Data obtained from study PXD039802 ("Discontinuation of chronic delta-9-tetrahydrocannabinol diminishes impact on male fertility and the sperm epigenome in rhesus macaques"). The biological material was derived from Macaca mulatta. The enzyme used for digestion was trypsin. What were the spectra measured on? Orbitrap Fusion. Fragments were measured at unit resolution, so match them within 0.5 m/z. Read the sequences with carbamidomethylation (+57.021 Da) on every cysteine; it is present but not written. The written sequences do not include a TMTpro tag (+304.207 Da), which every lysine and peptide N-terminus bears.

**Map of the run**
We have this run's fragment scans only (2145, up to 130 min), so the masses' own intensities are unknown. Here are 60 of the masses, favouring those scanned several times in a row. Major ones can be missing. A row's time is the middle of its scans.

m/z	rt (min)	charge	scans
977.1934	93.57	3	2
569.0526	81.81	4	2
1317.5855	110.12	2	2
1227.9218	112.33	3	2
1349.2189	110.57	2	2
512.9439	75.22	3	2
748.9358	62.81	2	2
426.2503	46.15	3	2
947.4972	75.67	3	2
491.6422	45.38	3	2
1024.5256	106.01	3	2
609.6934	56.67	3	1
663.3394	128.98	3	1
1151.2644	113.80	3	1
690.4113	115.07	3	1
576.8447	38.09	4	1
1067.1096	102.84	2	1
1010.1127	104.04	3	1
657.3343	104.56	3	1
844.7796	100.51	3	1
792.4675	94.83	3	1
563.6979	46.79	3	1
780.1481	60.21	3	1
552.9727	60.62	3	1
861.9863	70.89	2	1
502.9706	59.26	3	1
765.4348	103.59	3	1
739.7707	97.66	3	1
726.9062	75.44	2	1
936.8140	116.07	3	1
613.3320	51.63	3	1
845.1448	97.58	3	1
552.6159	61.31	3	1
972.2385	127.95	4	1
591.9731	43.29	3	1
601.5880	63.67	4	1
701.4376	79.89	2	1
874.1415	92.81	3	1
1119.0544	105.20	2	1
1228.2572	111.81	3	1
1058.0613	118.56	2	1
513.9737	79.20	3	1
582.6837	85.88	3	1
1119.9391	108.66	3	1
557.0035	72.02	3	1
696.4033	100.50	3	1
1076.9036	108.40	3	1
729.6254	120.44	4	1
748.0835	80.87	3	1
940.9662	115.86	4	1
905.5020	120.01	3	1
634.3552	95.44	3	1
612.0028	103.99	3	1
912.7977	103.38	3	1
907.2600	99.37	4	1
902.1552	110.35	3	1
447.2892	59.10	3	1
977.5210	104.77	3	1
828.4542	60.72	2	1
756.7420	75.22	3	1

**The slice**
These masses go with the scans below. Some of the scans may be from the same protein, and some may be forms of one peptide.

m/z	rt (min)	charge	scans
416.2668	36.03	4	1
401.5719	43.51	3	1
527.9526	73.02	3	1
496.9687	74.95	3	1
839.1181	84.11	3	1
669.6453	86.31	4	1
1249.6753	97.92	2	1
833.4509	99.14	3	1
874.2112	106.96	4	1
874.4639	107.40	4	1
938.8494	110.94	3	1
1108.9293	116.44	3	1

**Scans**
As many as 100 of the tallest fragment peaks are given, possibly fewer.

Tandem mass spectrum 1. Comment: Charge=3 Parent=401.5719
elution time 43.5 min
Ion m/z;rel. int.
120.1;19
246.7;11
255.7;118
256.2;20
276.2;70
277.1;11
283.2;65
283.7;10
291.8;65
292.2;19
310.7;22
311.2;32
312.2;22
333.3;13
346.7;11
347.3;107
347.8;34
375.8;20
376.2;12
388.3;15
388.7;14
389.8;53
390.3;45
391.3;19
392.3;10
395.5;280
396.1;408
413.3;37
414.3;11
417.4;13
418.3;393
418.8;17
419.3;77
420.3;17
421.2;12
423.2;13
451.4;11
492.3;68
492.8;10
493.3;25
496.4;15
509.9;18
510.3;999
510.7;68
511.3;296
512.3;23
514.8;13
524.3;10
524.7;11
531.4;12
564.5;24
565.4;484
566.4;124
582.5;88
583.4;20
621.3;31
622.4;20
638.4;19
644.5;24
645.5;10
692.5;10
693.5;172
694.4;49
Possible sequences:
1) LFQPTHR (confidence 99%)
Source protein: Lactoperoxidase (LPO, F7BAC5)
Labelled peaks: 413.3 y3 +THR; 510.3 y4 +P; 255.7 y4^2; 418.3 b1 +L; 565.4 b2 +F; 693.5 b3 +Q; 347.3 b3^2; 492.3 y4-H2O; 621.3 y5-NH3; 310.7 y5-H2O^2; 390.3 a1; 414.3 y3 M+1; 566.4 b2 M+1; 694.4 b3 M+1

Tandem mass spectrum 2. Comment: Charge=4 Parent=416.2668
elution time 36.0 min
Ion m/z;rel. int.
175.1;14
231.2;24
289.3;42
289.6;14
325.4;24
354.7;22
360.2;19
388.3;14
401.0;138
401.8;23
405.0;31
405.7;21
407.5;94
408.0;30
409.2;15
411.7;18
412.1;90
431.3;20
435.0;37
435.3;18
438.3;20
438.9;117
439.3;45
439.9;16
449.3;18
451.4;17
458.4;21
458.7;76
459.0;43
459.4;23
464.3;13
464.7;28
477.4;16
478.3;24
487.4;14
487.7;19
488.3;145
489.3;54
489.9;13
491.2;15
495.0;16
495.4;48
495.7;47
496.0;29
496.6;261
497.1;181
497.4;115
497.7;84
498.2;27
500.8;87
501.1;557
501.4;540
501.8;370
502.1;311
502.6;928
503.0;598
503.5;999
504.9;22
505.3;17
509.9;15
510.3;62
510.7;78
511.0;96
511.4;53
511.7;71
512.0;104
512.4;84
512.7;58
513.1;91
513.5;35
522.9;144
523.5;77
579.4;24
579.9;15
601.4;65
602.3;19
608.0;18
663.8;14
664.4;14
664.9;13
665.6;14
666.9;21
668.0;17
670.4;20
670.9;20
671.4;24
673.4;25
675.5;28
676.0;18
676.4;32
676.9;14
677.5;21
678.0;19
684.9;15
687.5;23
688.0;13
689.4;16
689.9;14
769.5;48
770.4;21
Possible sequences:
1) RKPALGAANR (confidence 90%)
Source protein: Lactoperoxidase (LPO, F7BAC5)
Labelled peaks: 289.3 y2 +NR; 488.3 y5 +GAA; 769.5 y8 +PAL; 412.1 precursor-H2O^4; 489.3 y5 M+1; 770.4 y8 M+1

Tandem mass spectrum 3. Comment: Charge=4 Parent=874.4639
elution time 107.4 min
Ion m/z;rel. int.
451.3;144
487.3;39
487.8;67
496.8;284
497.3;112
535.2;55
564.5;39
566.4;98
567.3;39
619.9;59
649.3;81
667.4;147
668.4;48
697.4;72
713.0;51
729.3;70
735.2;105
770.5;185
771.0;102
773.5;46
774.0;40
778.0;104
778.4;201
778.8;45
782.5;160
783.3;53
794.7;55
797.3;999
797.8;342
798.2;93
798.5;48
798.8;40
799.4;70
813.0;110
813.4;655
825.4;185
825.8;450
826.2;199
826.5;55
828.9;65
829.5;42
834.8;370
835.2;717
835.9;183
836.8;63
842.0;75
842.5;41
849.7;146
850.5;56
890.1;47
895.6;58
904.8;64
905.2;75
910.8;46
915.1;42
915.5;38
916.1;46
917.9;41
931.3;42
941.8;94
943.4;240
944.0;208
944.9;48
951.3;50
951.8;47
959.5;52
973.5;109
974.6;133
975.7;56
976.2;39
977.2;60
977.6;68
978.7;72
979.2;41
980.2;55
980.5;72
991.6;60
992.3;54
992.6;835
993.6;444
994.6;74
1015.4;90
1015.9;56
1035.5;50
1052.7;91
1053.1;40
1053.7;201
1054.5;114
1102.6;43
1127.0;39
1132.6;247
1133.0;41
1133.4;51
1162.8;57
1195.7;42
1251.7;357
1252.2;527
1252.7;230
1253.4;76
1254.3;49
Possible sequences:
1) EALPSWLHWDPQSHTLEGLPLDTDK with an M+1 precursor (confidence 80%)
2) EALPSWLHWDPQ[+0.9840]SHTLEGLPLDTDK (confidence 10%)
A deamidated peptide is hard to tell from a heavier isotope of the unmodified one.
Source protein: Dystroglycan 1 (DAG1, I0FPJ6)
Labelled peaks under the best match: 451.3 y1 +K; 566.4 y2 +D; 667.4 y3 +T; 782.5 y4 +D; 895.6 y5 +L; 992.6 y6 +P; 496.8 y6^2; 1162.8 y8 +GL; 770.5 b10^2; 735.2 b16^3; 778.4 b17^3 +E; 797.3 b18^3 +G; 1251.7 b19^2 +L; 835.2 b19^3; 943.4 b22^3 +PLD; 649.3 y3-H2O; 974.6 y6-H2O; 813.0 y12-H2O^2; 567.3 y2 M+1; 668.4 y3 M+1; 783.3 y4 M+1; 993.6 y6 M+1

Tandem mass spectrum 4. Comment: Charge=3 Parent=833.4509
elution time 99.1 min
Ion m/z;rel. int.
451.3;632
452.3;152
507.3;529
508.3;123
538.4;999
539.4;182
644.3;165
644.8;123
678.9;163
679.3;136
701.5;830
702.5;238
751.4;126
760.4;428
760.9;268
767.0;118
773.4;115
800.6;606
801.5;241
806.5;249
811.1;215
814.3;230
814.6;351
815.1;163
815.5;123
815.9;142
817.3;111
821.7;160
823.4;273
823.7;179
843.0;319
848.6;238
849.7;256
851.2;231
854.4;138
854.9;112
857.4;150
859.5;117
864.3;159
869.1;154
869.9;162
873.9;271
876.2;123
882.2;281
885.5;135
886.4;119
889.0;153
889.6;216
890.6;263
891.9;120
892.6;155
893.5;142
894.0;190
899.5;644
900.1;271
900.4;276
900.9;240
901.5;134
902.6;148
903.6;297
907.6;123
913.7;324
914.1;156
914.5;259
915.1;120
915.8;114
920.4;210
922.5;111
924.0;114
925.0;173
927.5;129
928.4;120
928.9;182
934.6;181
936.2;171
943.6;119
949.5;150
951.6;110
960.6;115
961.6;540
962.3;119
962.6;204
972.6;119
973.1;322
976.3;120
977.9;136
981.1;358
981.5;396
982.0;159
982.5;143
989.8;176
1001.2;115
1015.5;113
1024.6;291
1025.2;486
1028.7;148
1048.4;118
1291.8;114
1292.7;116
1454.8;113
Possible sequences:
1) TTPPVLDSDGSYFLYSK (confidence 99%)
Source protein: Ig-like domain-containing protein (F7HL06)
Labelled peaks: 451.3 y1 +K; 538.4 y2 +S; 814.6 y4 +LY; 961.6 y5 +F; 507.3 b2 +TT; 800.6 b5 +PPV; 913.7 b6 +L; 1028.7 b7 +D; 644.3 b10^2 +SDG; 843.0 b13^2 +SYF; 981.1 b15^2 +LY; 1024.6 b16^2 +S; 943.6 y5-H2O; 760.4 b12-H2O^2; 701.5 y3 or b4; 899.5 y13^2 or b14^2; 452.3 y1 M+1; 508.3 b2 M+1; 539.4 y2 M+1; 801.5 b5 M+1

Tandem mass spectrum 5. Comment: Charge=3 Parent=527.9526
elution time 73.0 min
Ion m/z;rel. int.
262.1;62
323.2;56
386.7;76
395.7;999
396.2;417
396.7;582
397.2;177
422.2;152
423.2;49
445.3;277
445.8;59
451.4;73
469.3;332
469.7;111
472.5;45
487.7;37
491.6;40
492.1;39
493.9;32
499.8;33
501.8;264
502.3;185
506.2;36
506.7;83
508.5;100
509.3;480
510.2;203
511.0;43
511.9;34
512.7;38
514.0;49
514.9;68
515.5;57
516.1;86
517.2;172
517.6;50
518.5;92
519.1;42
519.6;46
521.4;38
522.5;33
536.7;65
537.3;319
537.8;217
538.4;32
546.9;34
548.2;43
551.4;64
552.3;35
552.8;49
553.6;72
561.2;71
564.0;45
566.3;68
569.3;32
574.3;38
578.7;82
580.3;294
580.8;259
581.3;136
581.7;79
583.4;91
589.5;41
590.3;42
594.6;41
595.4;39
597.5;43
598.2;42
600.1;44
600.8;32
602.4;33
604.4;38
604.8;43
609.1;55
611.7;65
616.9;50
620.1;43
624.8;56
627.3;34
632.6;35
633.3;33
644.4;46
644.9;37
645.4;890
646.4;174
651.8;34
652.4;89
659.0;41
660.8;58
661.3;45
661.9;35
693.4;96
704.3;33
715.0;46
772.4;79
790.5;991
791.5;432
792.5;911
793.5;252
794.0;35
Possible sequences:
1) GPSVFPLASCSR (confidence 99%)
Source protein: Ig-like domain-containing protein (F7HL06)
Labelled peaks: 422.2 y3 +CSR; 509.3 y4 +S; 580.3 y5 +A; 693.4 y6 +L; 790.5 y7 +P; 395.7 y7^2; 469.3 y8^2 +F; 645.4 b4; 792.5 b5 +F; 445.3 b6^2 +P; 501.8 b7^2 +L; 537.3 b8^2 +A; 580.8 b9^2 +S; 423.2 y3 M+1; 510.2 y4 M+1; 646.4 b4 M+1; 791.5 y7 M+1; 793.5 b5 M+1

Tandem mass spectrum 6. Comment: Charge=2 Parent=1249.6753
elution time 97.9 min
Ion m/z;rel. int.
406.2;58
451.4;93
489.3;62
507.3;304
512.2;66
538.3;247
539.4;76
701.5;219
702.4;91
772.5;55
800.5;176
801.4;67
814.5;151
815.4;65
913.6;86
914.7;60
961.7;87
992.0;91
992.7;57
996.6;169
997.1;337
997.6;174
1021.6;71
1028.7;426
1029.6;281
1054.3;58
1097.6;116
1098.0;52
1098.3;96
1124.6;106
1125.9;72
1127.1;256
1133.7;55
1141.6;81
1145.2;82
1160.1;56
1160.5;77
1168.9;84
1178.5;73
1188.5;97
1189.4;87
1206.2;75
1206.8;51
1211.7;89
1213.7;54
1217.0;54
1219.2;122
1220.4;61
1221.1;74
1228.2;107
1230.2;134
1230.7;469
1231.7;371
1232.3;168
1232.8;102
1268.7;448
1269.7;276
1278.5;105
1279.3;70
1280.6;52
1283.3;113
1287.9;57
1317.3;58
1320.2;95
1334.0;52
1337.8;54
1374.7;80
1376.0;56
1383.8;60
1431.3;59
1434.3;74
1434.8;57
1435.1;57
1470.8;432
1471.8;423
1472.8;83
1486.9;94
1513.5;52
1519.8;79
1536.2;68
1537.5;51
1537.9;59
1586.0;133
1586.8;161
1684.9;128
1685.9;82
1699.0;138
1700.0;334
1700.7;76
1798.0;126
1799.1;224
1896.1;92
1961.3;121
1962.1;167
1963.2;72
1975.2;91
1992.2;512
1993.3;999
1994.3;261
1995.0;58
Same neutral mass as scan 4, at another charge. Shared peaks include that scan's b2, b5, b6, b7, y1, y2, y4 and y5.
Possible sequences:
1) TTPPVLDSDGSYFLYSK (confidence 99%)
Source protein: Ig-like domain-containing protein (F7HL06)
Labelled peaks: 451.4 y1 +K; 538.3 y2 +S; 814.5 y4 +LY; 961.7 y5 +F; 1124.6 y6 +Y; 1211.7 y7 +S; 1268.7 y8 +G; 1383.8 y9 +D; 1470.8 y10 +S; 1586.0 y11 +D; 1699.0 y12 +L; 1992.2 y15 +PPV; 996.6 y15^2; 406.2 b1 +T; 507.3 b2 +T; 800.5 b5 +PPV; 913.6 b6 +L; 1028.7 b7 +D; 1230.7 b9 +SD; 1374.7 b11 +GS; 1537.9 b12 +Y; 1684.9 b13 +F; 489.3 b2-H2O; 1097.6 b8-H2O; 1213.7 b9-NH3; 1519.8 b12-H2O; 772.5 a5; 701.5 y3 or b4; 1798.0 y13 or b14; 539.4 y2 M+1; 801.4 b5 M+1; 815.4 y4 M+1; 914.7 b6 M+1; 1029.6 b7 M+1; 1231.7 b9 M+1; 1471.8 y10 M+1; 1586.8 y11 M+1; 1685.9 b13 M+1

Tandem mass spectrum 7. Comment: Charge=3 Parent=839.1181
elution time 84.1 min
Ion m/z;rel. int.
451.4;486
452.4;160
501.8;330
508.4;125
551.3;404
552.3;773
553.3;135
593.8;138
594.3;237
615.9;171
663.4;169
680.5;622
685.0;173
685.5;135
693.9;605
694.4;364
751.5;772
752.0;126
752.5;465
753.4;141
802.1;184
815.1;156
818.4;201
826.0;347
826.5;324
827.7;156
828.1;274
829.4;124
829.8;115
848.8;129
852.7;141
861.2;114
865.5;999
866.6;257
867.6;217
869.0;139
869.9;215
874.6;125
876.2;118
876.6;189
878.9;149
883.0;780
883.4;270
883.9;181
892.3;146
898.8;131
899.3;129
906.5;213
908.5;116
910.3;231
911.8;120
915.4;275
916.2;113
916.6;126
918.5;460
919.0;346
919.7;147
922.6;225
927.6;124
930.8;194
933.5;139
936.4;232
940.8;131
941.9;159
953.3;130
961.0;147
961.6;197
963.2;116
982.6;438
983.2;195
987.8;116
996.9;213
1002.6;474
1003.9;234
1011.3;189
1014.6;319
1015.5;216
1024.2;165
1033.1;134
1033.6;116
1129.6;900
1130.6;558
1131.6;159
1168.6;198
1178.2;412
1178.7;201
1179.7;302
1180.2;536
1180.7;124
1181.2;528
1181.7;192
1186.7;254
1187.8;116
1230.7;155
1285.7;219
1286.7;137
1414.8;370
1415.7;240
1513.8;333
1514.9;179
Possible sequences:
1) FNWYVDGVEVHNAQTK (confidence 99%)
Source protein: Ig-like domain-containing protein (F7HL06)
Labelled peaks: 451.4 y1 +K; 552.3 y2 +T; 680.5 y3 +Q; 751.5 y4 +A; 865.5 y5 +N; 1002.6 y6 +H; 551.3 y7^2 +V; 1230.7 y8 +E; 615.9 y8^2; 693.9 y10^2 +GV; 915.4 b4; 1014.6 b5 +V; 1129.6 b6 +D; 1186.7 b7 +G; 1285.7 b8 +V; 1414.8 b9 +E; 1513.8 b10 +V; 826.0 b11^2 +H; 918.5 b13^2 +NA; 982.6 b14^2 +Q; 1168.6 b7-H2O; 553.3 y2 M+1; 866.6 y5 M+1; 1015.5 b5 M+1; 1130.6 b6 M+1; 1187.8 b7 M+1; 1286.7 b8 M+1; 1415.7 b9 M+1; 1514.9 b10 M+1

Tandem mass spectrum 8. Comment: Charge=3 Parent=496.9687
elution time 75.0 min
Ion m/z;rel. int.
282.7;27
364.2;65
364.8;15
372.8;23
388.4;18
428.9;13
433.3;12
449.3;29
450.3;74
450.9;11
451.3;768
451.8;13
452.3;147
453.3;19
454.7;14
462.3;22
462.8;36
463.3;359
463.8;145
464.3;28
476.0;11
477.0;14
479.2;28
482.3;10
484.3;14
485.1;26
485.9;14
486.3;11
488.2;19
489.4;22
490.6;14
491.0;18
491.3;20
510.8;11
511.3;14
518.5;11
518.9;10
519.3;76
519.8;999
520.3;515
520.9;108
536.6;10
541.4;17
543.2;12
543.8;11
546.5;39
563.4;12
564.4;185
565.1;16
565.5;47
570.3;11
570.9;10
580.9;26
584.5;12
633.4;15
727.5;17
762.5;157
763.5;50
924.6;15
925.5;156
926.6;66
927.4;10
Possible sequences:
1) QLSEYLK (confidence 98%)
Source protein: Lactoperoxidase (LPO, F7BAC5)
Labelled peaks: 451.3 y1 +K; 564.4 y2 +L; 282.7 y2^2; 364.2 y3^2 +Y; 762.5 b4; 925.5 b5 +Y; 463.3 b5^2; 519.8 b6^2 +L; 372.8 b4-H2O^2; 491.3 precursor-H2O^3; 763.5 b4 M+1

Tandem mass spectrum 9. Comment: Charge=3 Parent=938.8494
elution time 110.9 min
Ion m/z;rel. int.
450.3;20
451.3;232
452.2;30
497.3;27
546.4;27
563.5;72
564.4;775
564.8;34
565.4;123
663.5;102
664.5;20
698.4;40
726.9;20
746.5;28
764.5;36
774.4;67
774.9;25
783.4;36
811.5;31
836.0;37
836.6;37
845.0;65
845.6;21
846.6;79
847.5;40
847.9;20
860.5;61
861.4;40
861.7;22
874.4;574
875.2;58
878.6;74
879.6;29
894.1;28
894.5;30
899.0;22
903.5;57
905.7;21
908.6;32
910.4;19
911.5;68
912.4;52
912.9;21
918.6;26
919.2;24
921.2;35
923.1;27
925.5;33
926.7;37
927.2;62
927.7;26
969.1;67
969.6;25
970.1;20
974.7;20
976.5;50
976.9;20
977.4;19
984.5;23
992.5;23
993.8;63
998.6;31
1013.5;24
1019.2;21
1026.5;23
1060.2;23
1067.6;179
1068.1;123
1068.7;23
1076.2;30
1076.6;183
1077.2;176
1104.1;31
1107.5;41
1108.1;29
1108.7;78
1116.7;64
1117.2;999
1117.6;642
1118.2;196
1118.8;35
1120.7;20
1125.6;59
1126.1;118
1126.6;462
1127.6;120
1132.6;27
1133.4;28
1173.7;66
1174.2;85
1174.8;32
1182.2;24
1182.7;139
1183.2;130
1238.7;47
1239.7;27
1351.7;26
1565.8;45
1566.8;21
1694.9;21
Possible sequences:
1) AFCDLSQPQTLEELNTVLK (confidence 99%)
Source protein: Lactoperoxidase (LPO, F7BAC5)
Labelled peaks: 451.3 y1 +K; 564.4 y2 +L; 663.5 y3 +V; 764.5 y4 +T; 878.6 y5 +N; 1120.7 y7 +EL; 845.0 y12^2; 911.5 b5; 998.6 b6 +S; 1126.6 b7 +Q; 1351.7 b9 +PQ; 726.9 b10^2 +T; 1565.8 b11 +L; 783.4 b11^2; 1694.9 b12 +E; 969.1 b14^2 +EL; 1076.6 b16^2 +NT; 1126.1 b17^2 +V; 1182.7 b18^2 +L; 546.4 y2-H2O; 746.5 y4-H2O; 1067.6 b16-H2O^2; 1117.2 b17-H2O^2; 452.2 y1 M+1; 664.5 y3 M+1; 879.6 y5 M+1; 1127.6 b7 M+1; 1566.8 b11 M+1

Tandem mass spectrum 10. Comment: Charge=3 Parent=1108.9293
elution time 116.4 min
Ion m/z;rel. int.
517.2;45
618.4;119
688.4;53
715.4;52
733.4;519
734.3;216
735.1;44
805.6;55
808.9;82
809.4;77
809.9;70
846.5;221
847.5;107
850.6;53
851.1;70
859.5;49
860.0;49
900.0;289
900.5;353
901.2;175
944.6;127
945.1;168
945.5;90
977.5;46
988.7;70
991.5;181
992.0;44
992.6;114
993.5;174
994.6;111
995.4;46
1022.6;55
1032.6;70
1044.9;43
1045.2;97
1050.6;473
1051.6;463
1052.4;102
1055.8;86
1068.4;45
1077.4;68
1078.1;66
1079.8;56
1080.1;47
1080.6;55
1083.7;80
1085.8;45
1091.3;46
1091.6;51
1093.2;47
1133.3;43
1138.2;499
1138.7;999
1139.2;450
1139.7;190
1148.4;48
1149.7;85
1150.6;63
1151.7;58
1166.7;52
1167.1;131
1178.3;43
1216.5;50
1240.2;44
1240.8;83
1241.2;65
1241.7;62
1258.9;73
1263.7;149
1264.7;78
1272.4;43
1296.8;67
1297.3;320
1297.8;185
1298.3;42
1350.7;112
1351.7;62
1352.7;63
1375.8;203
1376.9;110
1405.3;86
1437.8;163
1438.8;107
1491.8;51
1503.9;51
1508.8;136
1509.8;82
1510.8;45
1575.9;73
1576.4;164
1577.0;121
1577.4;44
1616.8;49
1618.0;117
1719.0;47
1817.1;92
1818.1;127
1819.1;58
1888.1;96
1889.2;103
Possible sequences:
1) LQGTTSVLGDVQLTVASSNVGFIDTDQVR (confidence 99%)
Source protein: BPI fold containing family B member 2 (BPIFB2, A0A5F7Z812)
Labelled peaks: 618.4 y5; 733.4 y6 +D; 846.5 y7 +I; 993.5 y8 +F; 1050.6 y9 +G; 1149.7 y10 +V; 1263.7 y11 +N; 1350.7 y12 +S; 1437.8 y13 +S; 1508.8 y14 +A; 805.6 b5; 991.5 b7 +SV; 1375.8 b11; 1503.9 b12 +Q; 1616.8 b13 +L; 859.5 b14^2 +T; 1817.1 b15 +V; 1888.1 b16 +A; 944.6 b16^2; 1138.2 b20^2; 1166.7 b21^2 +G; 1240.2 b22^2 +F; 1296.8 b23^2 +I; 1575.9 b28^2; 715.4 y6-H2O; 1032.6 y9-H2O; 1491.8 y14-NH3; 850.6 b14-H2O^2; 900.0 b15-H2O^2; 1022.6 b18-H2O^2; 1079.8 b19-H2O^2; 734.3 y6 M+1; 847.5 y7 M+1; 994.6 y8 M+1; 1150.6 y10 M+1; 1264.7 y11 M+1; 1351.7 y12 M+1; 1376.9 b11 M+1; 1438.8 y13 M+1; 1509.8 y14 M+1; 1818.1 b15 M+1; 1889.2 b16 M+1

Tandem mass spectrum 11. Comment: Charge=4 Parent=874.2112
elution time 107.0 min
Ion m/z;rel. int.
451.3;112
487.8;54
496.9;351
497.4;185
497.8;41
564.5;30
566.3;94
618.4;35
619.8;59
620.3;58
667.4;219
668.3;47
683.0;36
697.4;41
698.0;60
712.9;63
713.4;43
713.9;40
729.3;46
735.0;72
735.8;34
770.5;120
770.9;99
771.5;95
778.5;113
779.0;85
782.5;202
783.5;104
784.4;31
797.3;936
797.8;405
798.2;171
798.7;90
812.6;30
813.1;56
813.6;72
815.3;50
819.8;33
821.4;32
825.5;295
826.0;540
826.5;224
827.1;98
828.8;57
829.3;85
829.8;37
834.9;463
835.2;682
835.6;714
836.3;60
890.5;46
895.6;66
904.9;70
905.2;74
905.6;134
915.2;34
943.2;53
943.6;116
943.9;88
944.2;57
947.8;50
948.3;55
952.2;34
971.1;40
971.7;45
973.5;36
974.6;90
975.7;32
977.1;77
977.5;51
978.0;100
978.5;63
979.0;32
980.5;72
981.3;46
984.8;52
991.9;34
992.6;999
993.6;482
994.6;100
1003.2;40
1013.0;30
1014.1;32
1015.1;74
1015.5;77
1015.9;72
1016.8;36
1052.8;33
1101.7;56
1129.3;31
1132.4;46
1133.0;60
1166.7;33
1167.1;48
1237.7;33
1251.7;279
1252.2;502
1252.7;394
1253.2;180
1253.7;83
Possible sequences:
1) EALPSWLHWDPQSHTLEGLPLDTDK (confidence 99%)
Source protein: Dystroglycan 1 (DAG1, I0FPJ6)
Labelled peaks: 451.3 y1 +K; 566.3 y2 +D; 667.4 y3 +T; 782.5 y4 +D; 895.6 y5 +L; 992.6 y6 +P; 496.9 y6^2; 978.0 y15^2; 618.4 b3 +EAL; 1101.7 b7; 770.5 b10^2 +HWD; 797.3 b18^3; 1251.7 b19^2 +L; 835.2 b19^3; 943.6 b22^3 +PLD; 974.6 y6-H2O; 668.3 y3 M+1; 783.5 y4 M+1; 975.7 y6-H2O M+1; 993.6 y6 M+1

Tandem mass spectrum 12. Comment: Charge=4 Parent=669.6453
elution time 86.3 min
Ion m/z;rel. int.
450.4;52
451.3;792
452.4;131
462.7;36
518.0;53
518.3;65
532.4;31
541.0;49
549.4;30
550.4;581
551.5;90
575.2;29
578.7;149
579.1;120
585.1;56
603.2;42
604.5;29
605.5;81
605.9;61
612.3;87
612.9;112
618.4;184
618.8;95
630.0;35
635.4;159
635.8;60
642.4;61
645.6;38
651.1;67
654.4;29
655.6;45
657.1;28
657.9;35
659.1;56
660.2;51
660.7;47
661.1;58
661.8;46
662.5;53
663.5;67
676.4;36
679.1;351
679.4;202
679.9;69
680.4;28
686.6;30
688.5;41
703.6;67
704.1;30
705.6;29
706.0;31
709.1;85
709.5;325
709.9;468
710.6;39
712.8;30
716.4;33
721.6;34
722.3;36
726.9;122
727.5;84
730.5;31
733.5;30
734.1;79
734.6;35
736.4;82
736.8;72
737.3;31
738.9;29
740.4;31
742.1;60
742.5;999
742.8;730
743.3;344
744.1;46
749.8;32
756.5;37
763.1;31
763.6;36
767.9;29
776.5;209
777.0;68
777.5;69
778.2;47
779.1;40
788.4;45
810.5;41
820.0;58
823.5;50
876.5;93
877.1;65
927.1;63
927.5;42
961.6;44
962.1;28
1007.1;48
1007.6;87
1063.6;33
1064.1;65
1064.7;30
Possible sequences:
1) EELTKNQ[+0.9840]VSLTCLVK (confidence 60%)
2) EELTKN[+0.9840]QVSLTCLVK (confidence 35%)
Too few site-determining ions to place the modification firmly.
Source protein: Ig-like domain-containing protein (F7HL06)
Labelled peaks under the best match: 451.3 y1 +K; 550.4 y2 +V; 663.5 y3 +L; 823.5 y4 +C; 612.3 y8^2; 676.4 b3 +EEL; 605.5 b5^2 +TK; 726.9 b7^2 +NQ[+0.9840]; 776.5 b8^2 +V; 876.5 b10^2 +SL; 452.4 y1 M+1; 551.5 y2 M+1

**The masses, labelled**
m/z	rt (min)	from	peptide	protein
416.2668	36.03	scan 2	RKPALGAANR	LPO
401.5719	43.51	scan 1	LFQPTHR	LPO
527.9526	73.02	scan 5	GPSVFPLASCSR	Ig-like domain-containing protein (F7HL06)
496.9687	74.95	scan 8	QLSEYLK	LPO
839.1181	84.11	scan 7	FNWYVDGVEVHNAQTK	Ig-like domain-containing protein (F7HL06)
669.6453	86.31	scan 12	EELTKNQ[+0.9840]VSLTCLVK (site uncertain)	Ig-like domain-containing protein (F7HL06)
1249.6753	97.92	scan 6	TTPPVLDSDGSYFLYSK	Ig-like domain-containing protein (F7HL06)
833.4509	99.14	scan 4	TTPPVLDSDGSYFLYSK	Ig-like domain-containing protein (F7HL06)
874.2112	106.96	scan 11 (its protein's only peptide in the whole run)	EALPSWLHWDPQSHTLEGLPLDTDK	DAG1 (rests on one peptide)
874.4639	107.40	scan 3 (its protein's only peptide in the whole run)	EALPSWLHWDPQSHTLEGLPLDTDK with an M+1 precursor (uncertain)	DAG1 (rests on one peptide)
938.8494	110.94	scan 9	AFCDLSQPQTLEELNTVLK	LPO
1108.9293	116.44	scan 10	LQGTTSVLGDVQLTVASSNVGFIDTDQVR	BPIFB2

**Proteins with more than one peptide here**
- Scans 1, 2, 8 and 9: 4 peptides of Lactoperoxidase (LPO, F7BAC5). These scans cover residues 69-75, 149-158, 538-544 and 571-589 of its 712 residues.
- Scans 4, 5, 6, 7 and 12: 4 peptides of Ig-like domain-containing protein (F7HL06). These scans cover residues 43-54, 192-207, 273-287 and 310-326 of its 438 residues.